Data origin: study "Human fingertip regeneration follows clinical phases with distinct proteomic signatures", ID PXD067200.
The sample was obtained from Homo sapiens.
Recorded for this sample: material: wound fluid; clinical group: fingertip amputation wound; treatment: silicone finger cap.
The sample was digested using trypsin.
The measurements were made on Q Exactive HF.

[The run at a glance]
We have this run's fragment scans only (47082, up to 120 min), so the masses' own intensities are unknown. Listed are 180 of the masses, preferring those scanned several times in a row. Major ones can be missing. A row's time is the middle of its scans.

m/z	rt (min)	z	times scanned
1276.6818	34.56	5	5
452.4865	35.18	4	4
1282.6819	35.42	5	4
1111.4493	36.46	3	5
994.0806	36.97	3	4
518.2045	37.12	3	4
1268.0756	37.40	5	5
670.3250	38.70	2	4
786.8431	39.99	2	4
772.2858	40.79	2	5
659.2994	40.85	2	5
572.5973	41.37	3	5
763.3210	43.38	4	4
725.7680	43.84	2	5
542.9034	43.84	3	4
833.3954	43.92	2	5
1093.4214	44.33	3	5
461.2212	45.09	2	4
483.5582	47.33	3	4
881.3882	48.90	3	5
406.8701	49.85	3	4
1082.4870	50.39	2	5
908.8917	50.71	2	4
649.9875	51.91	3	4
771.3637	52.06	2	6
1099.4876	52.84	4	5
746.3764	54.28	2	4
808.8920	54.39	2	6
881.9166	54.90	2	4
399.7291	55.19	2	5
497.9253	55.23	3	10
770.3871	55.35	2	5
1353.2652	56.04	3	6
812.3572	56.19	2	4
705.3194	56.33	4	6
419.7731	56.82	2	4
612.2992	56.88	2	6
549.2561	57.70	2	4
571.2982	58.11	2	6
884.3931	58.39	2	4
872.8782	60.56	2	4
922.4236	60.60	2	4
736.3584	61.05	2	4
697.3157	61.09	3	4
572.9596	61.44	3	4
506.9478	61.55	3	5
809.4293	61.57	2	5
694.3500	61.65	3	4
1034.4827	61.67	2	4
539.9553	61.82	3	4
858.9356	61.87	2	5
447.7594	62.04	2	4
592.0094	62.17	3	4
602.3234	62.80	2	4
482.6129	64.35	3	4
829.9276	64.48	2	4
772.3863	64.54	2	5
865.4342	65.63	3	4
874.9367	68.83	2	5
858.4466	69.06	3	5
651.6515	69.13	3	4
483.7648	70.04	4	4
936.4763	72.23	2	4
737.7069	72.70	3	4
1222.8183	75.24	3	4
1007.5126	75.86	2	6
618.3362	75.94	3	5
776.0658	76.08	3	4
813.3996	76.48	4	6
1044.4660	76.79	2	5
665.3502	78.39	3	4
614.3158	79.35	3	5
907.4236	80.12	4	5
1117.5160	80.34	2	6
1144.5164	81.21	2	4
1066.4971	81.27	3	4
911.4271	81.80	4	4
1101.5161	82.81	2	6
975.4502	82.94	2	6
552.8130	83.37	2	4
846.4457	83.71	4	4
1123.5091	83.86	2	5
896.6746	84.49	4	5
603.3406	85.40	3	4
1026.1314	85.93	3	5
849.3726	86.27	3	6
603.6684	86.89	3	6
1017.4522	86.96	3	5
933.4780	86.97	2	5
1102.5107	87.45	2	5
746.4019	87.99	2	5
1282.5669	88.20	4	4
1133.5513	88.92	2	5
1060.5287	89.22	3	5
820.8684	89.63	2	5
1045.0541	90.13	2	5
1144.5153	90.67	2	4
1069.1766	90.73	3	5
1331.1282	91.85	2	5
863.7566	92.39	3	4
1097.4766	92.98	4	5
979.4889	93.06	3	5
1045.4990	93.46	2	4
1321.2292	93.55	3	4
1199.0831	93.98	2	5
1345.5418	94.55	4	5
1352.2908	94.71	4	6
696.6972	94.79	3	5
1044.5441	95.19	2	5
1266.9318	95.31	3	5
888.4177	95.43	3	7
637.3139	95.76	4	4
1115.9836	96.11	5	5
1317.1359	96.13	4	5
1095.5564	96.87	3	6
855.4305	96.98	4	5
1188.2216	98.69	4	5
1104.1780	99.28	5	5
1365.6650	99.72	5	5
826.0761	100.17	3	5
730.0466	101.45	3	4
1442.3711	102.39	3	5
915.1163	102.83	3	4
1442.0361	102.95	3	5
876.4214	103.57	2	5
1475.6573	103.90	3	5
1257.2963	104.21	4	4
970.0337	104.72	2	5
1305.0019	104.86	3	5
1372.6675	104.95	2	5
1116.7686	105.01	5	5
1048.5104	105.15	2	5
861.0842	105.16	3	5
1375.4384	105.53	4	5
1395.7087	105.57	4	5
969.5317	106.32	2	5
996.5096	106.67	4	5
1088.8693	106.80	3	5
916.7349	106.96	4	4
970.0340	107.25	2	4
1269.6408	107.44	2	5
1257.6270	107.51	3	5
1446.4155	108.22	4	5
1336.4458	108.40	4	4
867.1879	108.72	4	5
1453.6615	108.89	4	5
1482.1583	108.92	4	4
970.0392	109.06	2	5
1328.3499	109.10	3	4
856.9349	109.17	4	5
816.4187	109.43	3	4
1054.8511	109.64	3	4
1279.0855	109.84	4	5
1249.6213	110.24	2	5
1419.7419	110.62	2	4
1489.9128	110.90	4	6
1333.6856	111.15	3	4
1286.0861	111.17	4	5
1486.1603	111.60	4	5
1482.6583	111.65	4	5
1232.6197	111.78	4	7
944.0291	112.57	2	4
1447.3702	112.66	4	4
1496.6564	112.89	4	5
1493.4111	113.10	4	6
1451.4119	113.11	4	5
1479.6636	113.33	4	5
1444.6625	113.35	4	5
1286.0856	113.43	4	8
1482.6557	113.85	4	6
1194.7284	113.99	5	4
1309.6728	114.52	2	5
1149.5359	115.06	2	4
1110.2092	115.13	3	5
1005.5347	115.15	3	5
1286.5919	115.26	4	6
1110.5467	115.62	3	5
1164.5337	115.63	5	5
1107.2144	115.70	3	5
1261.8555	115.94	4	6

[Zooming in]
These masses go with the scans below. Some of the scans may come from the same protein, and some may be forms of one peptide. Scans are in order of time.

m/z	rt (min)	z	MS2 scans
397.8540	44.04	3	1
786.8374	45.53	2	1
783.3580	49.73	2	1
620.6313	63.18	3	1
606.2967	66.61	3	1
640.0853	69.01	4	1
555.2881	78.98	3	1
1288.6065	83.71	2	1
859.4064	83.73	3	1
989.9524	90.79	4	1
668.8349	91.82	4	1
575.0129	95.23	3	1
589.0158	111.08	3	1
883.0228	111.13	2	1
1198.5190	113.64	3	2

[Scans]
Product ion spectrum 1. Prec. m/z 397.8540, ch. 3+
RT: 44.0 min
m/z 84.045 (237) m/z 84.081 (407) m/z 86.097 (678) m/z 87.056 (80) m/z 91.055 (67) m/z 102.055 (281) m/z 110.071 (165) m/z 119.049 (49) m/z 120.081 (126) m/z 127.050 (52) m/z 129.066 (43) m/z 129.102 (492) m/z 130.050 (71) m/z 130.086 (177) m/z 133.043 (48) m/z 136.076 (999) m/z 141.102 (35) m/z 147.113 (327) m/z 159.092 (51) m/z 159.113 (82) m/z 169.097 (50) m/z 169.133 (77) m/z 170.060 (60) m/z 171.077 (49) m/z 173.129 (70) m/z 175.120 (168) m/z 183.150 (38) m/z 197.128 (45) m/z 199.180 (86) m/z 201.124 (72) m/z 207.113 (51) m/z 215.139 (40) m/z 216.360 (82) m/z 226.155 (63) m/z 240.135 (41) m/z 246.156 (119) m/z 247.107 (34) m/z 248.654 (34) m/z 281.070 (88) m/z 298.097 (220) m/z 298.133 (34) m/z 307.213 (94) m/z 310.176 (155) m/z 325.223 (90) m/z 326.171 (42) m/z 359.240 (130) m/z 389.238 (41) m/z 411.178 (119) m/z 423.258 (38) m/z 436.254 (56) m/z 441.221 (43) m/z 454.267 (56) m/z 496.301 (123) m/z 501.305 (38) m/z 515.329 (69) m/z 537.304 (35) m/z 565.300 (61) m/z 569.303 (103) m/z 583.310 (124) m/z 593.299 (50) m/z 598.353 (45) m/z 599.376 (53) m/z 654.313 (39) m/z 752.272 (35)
Marked peaks: y1 +K 147.11 | y2 +Y 310.18 | y3 +L 423.26 | y4 +N 537.30 | b2 +C(cam)H 298.10 | b3 +L 411.18 | y1-H2O 129.10 | y1-NH3 130.09 | b6-NH3 752.27 | a1 133.04 | E-H2O immonium 84.05 | K-NH3 immonium 84.08 | L/I immonium 86.10 | N immonium 87.06 | E immonium 102.06 | H immonium 110.07 | Y immonium 136.08
Peptide call: C(cam)HLEDNLYK
Est. probability: 99%
Source protein: Integrin beta-2 (ITGB2, P05107)
Likely also present: KPVEEYANC(cam)HLAR/4 at m/z 397.45, with y1 175.12 | b2 226.16 | y2 246.16 | b3 325.22 | y3 359.24 | b4 454.27 | y4 496.30 | b5 583.31

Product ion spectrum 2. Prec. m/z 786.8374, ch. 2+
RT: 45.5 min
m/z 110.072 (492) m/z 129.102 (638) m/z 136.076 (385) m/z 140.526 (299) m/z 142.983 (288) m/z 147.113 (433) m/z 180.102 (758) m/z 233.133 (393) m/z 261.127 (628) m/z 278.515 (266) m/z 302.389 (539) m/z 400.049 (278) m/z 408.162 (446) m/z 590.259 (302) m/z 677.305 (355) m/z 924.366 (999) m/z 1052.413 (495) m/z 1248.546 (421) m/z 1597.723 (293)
Marked peaks: y6 677.31 | y8 +SC(cam) 924.37 | b2 +LM(ox) 261.13 | b3 +M(ox) 408.16 | y11-CH4SO 1248.55 | a2 233.13
Peptide call: LM(ox)M(ox)LQSC(cam)SGPTC(cam)R
Est. probability: 90%
Source protein: N-acetylglucosamine-6-sulfatase (GNS, P15586)

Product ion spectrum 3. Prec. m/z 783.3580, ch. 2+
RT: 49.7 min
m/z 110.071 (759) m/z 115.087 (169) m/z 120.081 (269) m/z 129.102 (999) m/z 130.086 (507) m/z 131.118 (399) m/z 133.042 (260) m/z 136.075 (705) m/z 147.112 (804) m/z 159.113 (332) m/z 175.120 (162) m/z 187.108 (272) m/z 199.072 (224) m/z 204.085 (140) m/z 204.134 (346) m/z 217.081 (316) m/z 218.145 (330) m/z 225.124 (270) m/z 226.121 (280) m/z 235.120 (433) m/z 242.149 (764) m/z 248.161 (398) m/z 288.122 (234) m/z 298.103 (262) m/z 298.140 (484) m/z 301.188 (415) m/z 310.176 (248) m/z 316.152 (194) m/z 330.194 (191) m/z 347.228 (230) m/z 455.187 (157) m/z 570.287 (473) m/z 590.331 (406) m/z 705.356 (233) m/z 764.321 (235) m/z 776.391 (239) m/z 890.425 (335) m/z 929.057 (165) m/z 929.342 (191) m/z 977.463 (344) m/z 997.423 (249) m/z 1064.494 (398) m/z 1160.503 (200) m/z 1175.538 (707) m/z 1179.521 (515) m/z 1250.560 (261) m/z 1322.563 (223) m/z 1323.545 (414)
Marked peaks: y1 +K 147.11 | y2 +T 248.16 | y3 +V 347.23 | y5 +D(cam)W 705.36 | y6 +A 776.39 | y7 +N 890.43 | y8 +S 977.46 | y9 +S 1064.49 | y10 +D 1179.52 | y11 +A 1250.56 | b2 +VS 187.11 | b3 +E 316.15 | y1-H2O 129.10 | y1-NH3 130.09 | b3-H2O 298.14 | a2 159.11
Peptide call: VSEADSSNAD(cam)WVTK
Est. probability: 40%
Lower-ranked matches: none of these (prob. 60%)
Source protein: Complement factor B (CFB, P00751), if the peptide is right

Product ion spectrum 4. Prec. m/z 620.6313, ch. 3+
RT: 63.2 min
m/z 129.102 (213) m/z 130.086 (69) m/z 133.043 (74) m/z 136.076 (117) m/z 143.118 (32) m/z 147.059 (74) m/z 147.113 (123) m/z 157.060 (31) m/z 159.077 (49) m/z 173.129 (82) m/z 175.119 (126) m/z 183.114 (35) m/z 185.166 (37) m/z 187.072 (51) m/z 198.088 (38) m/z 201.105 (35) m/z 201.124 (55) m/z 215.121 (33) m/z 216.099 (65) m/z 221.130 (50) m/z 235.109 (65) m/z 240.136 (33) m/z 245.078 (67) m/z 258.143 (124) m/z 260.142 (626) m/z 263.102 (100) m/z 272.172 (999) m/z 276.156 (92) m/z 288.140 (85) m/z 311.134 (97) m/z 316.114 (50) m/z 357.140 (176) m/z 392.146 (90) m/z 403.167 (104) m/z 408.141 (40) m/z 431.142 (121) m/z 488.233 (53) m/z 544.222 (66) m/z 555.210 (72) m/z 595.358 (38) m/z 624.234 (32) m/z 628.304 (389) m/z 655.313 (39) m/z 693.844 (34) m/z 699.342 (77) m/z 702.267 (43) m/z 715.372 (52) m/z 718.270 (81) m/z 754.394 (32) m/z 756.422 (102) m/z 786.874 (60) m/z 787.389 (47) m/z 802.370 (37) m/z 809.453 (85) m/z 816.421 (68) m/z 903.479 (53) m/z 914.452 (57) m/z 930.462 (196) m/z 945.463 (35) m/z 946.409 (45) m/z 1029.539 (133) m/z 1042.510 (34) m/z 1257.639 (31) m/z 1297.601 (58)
Marked peaks: y1 +K 147.11 | y2 +E 276.16 | y4 +PD 488.23 | y6 +AR 715.37 | y7 +T 816.42 | y8 +N 930.46 | y9 +V 1029.54 | y11 +DI 1257.64 | y12^2 +E 693.84 | y14^2 +DA 786.87 | b2 +(carb)-ML 288.14 | b3 +D 403.17 | b6 +AED 718.27 | y1-H2O 129.10 | y1-NH3 130.09 | y2-H2O 258.14 | a1 147.06 | a2 260.14 | int. DAE 316.11 | int. DAED 431.14
Peptide call: (carb)-MLDAEDIVNTARPDEK
Est. probability: 85%
Lower-ranked matches: none of these (prob. 15%)
Source protein: Alpha-actinin-4 (ACTN4, O43707)

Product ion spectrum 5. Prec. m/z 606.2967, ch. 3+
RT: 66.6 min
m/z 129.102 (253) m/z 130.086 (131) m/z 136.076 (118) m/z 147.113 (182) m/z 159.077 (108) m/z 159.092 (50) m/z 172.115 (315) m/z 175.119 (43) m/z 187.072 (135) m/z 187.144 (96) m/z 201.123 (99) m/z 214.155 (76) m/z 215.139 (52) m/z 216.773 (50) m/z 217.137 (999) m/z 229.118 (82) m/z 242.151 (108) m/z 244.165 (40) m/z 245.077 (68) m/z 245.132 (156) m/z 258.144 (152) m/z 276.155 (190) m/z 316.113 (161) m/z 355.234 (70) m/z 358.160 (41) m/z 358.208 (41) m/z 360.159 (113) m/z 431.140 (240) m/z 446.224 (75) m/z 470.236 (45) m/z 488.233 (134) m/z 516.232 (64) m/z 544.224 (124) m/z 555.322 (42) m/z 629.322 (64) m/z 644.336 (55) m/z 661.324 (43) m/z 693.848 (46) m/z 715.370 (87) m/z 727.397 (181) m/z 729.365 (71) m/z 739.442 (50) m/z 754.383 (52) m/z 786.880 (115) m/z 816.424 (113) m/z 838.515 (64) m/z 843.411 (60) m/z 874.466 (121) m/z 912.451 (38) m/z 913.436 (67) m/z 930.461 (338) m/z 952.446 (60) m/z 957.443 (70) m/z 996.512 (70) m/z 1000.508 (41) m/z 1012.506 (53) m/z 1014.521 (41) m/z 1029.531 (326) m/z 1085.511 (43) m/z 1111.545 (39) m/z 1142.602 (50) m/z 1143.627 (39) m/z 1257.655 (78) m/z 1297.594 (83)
Relative to scan 4, the neutral mass is about 43.00 Da lighter. Recurring here: that scan's y4, y6, y7, y8, y9, y11, y12^2 and y14^2. Shifted by that mass: that scan's b2 to 245.13, b3 to 360.16.
Marked peaks: y1 +K 147.11 | y2 +E 276.16 | y4 +PD 488.23 | y5 +R 644.34 | y6 +A 715.37 | y7 +T 816.42 | y8 +N 930.46 | y9 +V 1029.53 | y10 +I 1142.60 | y11 +D 1257.66 | y11^2 629.32 | y12^2 +E 693.85 | y13^2 +A 729.37 | y14^2 +D 786.88 | y15^2 +L 843.41 | b2 +ML 245.13 | b3 +D 360.16 | y1-H2O 129.10 | y1-NH3 130.09 | y2-H2O 258.14 | y8-H2O 912.45 | y8-NH3 913.44 | y9-NH3 1012.51 | a2 217.14 | int. DA-CO 159.08 | int. DA 187.07 | int. LD-CO 201.12 | int. LD 229.12 | int. ED 245.08 | int. DAE 316.11 | int. EDI 358.16 | int. DAED 431.14
Peptide call: MLDAEDIVNTARPDEK
Est. probability: 99%
Source protein: Alpha-actinin-4 (ACTN4, O43707)

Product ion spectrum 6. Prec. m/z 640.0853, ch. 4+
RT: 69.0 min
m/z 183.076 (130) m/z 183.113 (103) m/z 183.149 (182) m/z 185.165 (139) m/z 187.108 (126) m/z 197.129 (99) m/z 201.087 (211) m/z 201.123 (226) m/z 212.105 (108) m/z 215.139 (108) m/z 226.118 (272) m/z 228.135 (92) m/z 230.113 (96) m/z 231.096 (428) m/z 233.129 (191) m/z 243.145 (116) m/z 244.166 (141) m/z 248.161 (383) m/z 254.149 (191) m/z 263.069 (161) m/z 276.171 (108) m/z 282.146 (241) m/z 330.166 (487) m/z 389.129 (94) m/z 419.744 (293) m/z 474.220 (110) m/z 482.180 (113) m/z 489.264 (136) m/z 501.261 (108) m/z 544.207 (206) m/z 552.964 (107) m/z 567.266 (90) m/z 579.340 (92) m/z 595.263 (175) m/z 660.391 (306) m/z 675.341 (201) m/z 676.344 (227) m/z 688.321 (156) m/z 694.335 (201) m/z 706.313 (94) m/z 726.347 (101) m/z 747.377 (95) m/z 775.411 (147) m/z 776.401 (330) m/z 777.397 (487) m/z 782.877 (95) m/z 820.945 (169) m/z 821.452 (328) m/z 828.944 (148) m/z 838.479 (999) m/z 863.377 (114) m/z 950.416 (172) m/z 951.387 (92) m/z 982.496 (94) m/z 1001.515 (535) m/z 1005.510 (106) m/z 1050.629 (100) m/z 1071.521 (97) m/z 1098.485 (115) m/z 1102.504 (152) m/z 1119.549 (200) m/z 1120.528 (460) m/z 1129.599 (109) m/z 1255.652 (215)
Marked peaks: y2 +TK 248.16 | y6 660.39 | y7 +N(deam) 775.41 | y9 +PE 1001.52 | y9^2 501.26 | y10 +K 1129.60 | y15^2 820.95 | b2 +EA 201.09 | b10 1071.52 | b2-H2O 183.08 | b3-H2O 282.15 | b5-H2O 544.21 | y15^2 13C 821.45
Peptide call: EAVM(ox)DINKPGPLFKPEN(deam)GLLETK
Est. probability: 80%
Lower-ranked matches: EAVMDINKP(ox)GPLFKPEN(deam)GLLETK (prob. 5%)
The doubt is over which residue is modified.
Source protein: Vitamin K-dependent protein S (PROS1, P07225)

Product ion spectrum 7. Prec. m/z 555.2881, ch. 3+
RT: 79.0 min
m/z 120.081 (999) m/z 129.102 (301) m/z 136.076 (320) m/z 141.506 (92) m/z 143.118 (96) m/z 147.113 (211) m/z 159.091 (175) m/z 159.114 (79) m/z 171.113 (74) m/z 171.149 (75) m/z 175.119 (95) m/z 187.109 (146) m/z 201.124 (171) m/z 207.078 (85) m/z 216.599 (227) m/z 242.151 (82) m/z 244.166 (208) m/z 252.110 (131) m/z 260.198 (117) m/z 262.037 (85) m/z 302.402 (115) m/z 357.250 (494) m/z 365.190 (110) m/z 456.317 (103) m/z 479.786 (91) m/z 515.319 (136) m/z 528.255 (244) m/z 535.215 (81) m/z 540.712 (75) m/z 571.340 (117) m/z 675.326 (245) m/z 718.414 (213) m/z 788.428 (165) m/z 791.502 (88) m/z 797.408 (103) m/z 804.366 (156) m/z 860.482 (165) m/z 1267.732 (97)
Marked peaks: y1 +K 147.11 | y2 +L 260.20 | y3 +P 357.25 | y4 +V 456.32 | y5 +D 571.34 | y6 +F 718.41 | y8 +AA 860.48 | b2 +HN 252.11 | b3 +L 365.19 | b4 +Y 528.26 | b5 +F 675.33 | b6 +E 804.37 | y1-H2O 129.10 | F immonium 120.08 | Y immonium 136.08
Peptide call: HNLYFEAAFDVPLK
Est. probability: 99%
Source protein: Biotinidase (BTD, P43251)

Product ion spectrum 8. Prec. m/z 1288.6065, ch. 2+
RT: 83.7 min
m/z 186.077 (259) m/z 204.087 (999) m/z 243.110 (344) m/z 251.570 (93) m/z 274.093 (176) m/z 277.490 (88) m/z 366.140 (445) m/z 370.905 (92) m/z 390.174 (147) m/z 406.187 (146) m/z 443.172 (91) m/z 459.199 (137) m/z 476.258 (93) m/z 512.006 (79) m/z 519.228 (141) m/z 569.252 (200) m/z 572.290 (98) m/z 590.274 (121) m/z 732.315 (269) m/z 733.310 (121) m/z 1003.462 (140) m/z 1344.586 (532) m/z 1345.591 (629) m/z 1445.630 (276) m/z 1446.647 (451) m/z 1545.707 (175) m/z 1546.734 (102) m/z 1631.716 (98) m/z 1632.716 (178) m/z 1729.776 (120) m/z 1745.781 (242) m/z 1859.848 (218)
Marked peaks: y3 +C(cam)AR 406.19 | y4 +Y 569.25 | y5 +Y 732.32 | y8 +TAV 1003.46 | y11 +PED 1344.59 | y12 +T 1445.63 | y14 +SV 1631.72 | y15 +N 1745.78 | b2 +NQ 243.11 | b3 +F 390.17 | b4-H2O 459.20 | b5-H2O 572.29 | y11 13C 1345.59 | y14 13C 1632.72
Peptide call: NQFSLQLNSVTPEDTAVYYC(cam)AR
Est. probability: 90%
Source protein: Immunoglobulin heavy variable 6-1 (IGHV6-1, A0A0B4J1U7)

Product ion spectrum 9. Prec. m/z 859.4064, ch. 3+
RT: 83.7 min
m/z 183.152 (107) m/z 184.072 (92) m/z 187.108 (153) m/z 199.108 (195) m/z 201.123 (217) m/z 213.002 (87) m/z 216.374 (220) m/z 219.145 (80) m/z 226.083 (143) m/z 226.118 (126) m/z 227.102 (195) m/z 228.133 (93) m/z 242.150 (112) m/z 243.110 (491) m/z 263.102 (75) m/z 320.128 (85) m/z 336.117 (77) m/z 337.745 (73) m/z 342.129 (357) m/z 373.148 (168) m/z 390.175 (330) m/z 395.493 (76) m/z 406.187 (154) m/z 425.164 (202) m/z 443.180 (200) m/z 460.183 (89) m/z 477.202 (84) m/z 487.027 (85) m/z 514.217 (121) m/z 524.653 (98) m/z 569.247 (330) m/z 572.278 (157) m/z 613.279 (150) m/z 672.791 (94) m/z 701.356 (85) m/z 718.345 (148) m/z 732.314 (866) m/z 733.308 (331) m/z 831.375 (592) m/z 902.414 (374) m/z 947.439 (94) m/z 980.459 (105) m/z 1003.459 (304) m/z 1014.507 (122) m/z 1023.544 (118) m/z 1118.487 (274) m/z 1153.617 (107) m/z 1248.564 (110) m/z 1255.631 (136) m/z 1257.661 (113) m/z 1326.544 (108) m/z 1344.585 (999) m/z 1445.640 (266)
The same neutral mass as scan 8, at another charge and at about the same time. Recurring here: scan 8's b2, b3, y3, y4, y5, y8, y11 and y12.
Marked peaks: y3 +C(cam)AR 406.19 | y4 +Y 569.25 | y5 +Y 732.31 | y6 +V 831.38 | y7 +A 902.41 | y8 +T 1003.46 | y9 +D 1118.49 | y11 +PE 1344.59 | y11^2 672.79 | y12 +T 1445.64 | b2 +NQ 243.11 | b3 +F 390.18 | b4 +S 477.20 | b6 +LQ 718.35 | b2-NH3 226.08 | b3-NH3 373.15 | b4-NH3 460.18 | b5-H2O 572.28 | b9-H2O 1014.51 | int. SV 187.11 | int. TP 199.11 | int. SL 201.12 | int. PE 227.10 | int. LN 228.13 | int. LQ 242.15 | int. PED 342.13 | int. PEDTAV 613.28
Peptide call: NQFSLQLNSVTPEDTAVYYC(cam)AR
Est. probability: 99%
Source protein: Immunoglobulin heavy variable 6-1 (IGHV6-1, A0A0B4J1U7)

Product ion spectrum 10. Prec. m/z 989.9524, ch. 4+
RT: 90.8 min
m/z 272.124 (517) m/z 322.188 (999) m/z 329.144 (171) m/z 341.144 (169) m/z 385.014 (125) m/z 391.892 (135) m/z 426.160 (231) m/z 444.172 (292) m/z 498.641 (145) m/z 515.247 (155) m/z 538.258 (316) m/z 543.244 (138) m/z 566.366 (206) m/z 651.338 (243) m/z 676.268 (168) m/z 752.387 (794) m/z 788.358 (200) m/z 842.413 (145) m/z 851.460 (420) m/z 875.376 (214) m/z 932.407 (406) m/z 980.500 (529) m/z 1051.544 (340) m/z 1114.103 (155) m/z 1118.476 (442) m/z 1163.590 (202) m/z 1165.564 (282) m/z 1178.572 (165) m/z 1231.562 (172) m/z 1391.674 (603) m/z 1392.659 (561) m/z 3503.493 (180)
Marked peaks: y2 +FR 322.19 | y4 +TD 538.26 | y5 +L 651.34 | y6 +T 752.39 | y7 +V 851.46 | y8 +E 980.50 | y9 +A 1051.54 | y10 +N 1165.56 | y12 +PE 1391.67 | b3 +DGV 272.12 | b4 +G 329.14 | b5 +D 444.17 | b6 +V 543.24 | b5-H2O 426.16 | b32-NH3 3503.49 | a6 515.25 | int. PEN 341.14
Peptide call: DGVGDVC(cam)QDDFDADKVVDKIDVC(cam)PENAEVTLTDFR
Est. probability: 90%
Source protein: Cartilage oligomeric matrix protein (COMP, P49747)

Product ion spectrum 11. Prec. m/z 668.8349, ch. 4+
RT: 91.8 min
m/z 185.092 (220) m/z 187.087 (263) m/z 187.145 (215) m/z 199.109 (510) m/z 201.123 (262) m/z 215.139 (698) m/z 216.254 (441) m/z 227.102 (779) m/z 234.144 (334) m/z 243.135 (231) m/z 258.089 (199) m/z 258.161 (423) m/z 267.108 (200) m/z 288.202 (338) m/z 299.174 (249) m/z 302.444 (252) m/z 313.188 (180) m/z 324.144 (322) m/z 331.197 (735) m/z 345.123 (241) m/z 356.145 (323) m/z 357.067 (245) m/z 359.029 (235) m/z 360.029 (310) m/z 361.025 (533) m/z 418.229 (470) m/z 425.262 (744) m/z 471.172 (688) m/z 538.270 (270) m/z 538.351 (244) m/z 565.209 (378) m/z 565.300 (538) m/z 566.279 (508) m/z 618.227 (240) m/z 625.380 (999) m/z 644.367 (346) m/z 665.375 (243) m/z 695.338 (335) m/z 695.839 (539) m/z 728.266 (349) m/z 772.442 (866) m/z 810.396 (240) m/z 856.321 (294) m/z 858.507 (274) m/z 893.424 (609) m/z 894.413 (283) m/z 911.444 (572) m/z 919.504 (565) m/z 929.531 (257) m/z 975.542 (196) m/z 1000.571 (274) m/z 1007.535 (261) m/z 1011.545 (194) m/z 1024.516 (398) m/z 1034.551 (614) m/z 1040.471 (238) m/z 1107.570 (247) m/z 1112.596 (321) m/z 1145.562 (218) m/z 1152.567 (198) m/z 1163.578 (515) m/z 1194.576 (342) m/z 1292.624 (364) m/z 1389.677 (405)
Marked peaks: y2 +IR 288.20 | y3 +H 425.26 | y4 +I 538.35 | y5 +S 625.38 | y5^2 313.19 | y6 +F 772.44 | y7 +F 919.50 | y8 +D 1034.55 | y9 +E 1163.58 | y10 +E 1292.62 | y11 +P 1389.68 | y11^2 695.34 | b2 +LE 243.14 | b4 +WH 566.28 | b6 +PF 810.40 | b7 +T 911.44 | b8 +L 1024.52 | y9-H2O 1145.56 | b7-H2O 893.42 | b9-H2O 1107.57 | b10-H2O 1194.58 | a2 215.14 | int. PE-CO 199.11 | int. SI 201.12 | int. PE 227.10 | int. WH 324.14 | int. PEE 356.15 | int. PEED 471.17 | y11^2 13C 695.84
Peptide call: LEWHPFTLTSAPEEDFFSIHIR
Est. probability: 99%
Source protein: NADPH oxidase 2 (CYBB, P04839) (or a close relative)

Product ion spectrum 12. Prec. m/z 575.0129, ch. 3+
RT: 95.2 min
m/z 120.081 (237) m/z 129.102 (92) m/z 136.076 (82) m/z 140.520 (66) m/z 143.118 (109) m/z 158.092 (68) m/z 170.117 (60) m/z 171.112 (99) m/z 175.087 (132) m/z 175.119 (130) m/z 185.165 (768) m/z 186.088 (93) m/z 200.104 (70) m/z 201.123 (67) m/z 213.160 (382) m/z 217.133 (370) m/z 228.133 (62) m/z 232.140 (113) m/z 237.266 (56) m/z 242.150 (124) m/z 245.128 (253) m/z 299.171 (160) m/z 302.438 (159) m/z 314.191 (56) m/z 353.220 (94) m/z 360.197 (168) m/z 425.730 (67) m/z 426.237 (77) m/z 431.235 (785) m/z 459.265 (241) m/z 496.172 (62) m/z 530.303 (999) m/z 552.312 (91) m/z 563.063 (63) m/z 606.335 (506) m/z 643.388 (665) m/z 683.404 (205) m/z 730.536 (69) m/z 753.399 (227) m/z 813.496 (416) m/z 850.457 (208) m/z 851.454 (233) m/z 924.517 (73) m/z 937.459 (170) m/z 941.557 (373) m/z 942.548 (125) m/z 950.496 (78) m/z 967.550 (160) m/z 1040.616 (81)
Marked peaks: y1 +R 175.12 | y2 +G 232.14 | y3 +Q 360.20 | y4 +A 431.24 | y5 +V 530.30 | y6 +L 643.39 | y8 +GL 813.50 | y9 +Q 941.56 | y10 +V 1040.62 | b2 +VL 213.16 | b7 683.40 | b10 +VQG 967.55 | y1-NH3 158.09 | y9-NH3 924.52 | b4-H2O 353.22 | a2 185.17 | int. AV-CO 143.12 | int. AV 171.11 | int. QG 186.09 | int. QA 200.10 | int. LS 201.12 | int. VQ 228.13 | int. LQ 242.15 | int. QAV 299.17
Peptide call: VLSALQAVQGLLVAQGR
Est. probability: 99%
Source protein: Angiotensinogen (AGT, P01019)

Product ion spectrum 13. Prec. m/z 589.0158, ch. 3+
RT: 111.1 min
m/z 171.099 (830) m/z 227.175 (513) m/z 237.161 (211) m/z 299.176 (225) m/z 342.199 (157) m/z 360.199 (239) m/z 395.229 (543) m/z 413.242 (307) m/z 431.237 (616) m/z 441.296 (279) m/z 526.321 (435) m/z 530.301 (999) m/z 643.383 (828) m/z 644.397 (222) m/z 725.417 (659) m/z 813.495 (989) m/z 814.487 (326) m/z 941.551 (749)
Against scan 12, this peptide measures about 42.01 Da heavier. The peaks in common include scan 12's y3, y4, y5, y6, y8 and y9. Shifted by that mass: that scan's b7 to 725.42.
Marked peaks: y3 +QGR 360.20 | y4 +A 431.24 | y5 +V 530.30 | y6 +L 643.38 | y8 +GL 813.50 | y9 +Q 941.55 | b3 +(ac)-VLS 342.20 | b4 +A 413.24 | b5 +L 526.32 | b7 +QA 725.42 | b2-H2O 237.16 | b4-H2O 395.23 | a2 227.18
Peptide call: (ac)-VLSALQAVQGLLVAQGR
Est. probability: 90%
Source protein: Angiotensinogen (AGT, P01019)

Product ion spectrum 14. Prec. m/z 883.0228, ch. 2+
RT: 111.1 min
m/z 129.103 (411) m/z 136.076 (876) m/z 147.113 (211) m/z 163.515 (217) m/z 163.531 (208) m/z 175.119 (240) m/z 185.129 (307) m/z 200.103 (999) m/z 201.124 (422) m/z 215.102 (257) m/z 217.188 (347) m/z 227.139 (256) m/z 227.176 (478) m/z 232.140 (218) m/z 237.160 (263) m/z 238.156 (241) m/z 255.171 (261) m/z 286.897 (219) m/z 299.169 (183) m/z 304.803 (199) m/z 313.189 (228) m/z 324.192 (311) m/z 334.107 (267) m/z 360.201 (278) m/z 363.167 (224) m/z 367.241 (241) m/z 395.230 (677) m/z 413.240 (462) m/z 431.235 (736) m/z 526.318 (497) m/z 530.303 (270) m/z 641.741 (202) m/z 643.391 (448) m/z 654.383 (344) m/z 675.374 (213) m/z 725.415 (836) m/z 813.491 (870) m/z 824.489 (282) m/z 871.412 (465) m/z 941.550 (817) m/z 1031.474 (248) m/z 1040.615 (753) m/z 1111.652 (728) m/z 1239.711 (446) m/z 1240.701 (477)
The same neutral mass as scan 13, in a different charge state and at about the same time. Recurring here: that scan's b5, b7, y3, y4, y5, y6, y8 and y9.
Marked peaks: y1 +R 175.12 | y2 +G 232.14 | y3 +Q 360.20 | y4 +A 431.24 | y5 +V 530.30 | y6 +L 643.39 | y8 +GL 813.49 | y9 +Q 941.55 | y10 +V 1040.62 | y11 +A 1111.65 | y12 +Q 1239.71 | b2 +(ac)-VL 255.17 | b4 +SA 413.24 | b5 +L 526.32 | b6 +Q 654.38 | b7 +A 725.42 | b8 +V 824.49 | b2-H2O 237.16 | b3-H2O 324.19 | b4-H2O 395.23 | a2 227.18 | int. AL 185.13 | int. QA 200.10 | int. LS 201.12 | int. QAV 299.17 | int. ALQ 313.19
Peptide call: (ac)-VLSALQAVQGLLVAQGR
Est. probability: 85%
Lower-ranked matches: none of these (prob. 15%)
Source protein: Angiotensinogen (AGT, P01019)

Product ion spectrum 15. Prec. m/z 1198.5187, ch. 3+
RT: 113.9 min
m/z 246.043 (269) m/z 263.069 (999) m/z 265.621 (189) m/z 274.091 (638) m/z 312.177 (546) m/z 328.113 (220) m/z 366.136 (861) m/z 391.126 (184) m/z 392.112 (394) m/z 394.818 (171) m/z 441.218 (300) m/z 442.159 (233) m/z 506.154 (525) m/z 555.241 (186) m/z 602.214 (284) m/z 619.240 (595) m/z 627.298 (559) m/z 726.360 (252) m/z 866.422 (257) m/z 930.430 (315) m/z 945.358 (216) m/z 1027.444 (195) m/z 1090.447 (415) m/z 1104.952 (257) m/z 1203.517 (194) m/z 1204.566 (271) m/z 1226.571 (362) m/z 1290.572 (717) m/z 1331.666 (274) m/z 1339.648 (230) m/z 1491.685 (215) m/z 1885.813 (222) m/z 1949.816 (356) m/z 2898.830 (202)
Marked peaks: y2 +HR 312.18 | y3 +E 441.22 | y4 +W 627.30 | y5 +V 726.36 | y7 +GM(ox) 930.43 | y8 +C(cam) 1090.45 | y9 +L 1203.52 | y10 +S 1290.57 | y16 1949.82 | b2 +DM(ox) 263.07 | b3 +E 392.11 | b4 +N 506.15 | b5 +L 619.24 | y7-CH4SO 866.42 | y10-CH4SO 1226.57 | y11-CH4SO 1339.65 | b3-CH4SO 328.11 | b4-CH4SO 442.16 | b5-CH4SO 555.24 | b5-NH3 602.21 | b8-NH3 945.36 | int. M(ox)EN 391.13
Peptide call: DM(ox)ENLEDVFYQMIDESQSLSLC(cam)GM(ox)VWEHR
Est. probability: 90%
Source protein: Complement factor B (CFB, P00751)

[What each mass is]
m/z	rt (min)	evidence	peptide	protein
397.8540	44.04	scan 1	C(cam)HLEDNLYK	ITGB2
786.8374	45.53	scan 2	LM(ox)M(ox)LQSC(cam)SGPTC(cam)R	GNS
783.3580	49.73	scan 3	VSEADSSNAD(cam)WVTK (only a guess)	CFB, if the peptide is right
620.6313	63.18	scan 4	(carb)-MLDAEDIVNTARPDEK	ACTN4
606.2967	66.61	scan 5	MLDAEDIVNTARPDEK	ACTN4
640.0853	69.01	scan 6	EAVM(ox)DINKPGPLFKPEN(deam)GLLETK (site uncertain)	PROS1
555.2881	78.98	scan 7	HNLYFEAAFDVPLK	BTD
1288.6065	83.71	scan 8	NQFSLQLNSVTPEDTAVYYC(cam)AR	IGHV6-1
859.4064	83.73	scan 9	NQFSLQLNSVTPEDTAVYYC(cam)AR	IGHV6-1
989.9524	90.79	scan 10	DGVGDVC(cam)QDDFDADKVVDKIDVC(cam)PENAEVTLTDFR	COMP
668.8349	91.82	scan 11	LEWHPFTLTSAPEEDFFSIHIR	CYBB (or a close relative)
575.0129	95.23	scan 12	VLSALQAVQGLLVAQGR	AGT
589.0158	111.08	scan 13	(ac)-VLSALQAVQGLLVAQGR	AGT
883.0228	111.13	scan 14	(ac)-VLSALQAVQGLLVAQGR	AGT
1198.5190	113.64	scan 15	DM(ox)ENLEDVFYQMIDESQSLSLC(cam)GM(ox)VWEHR	CFB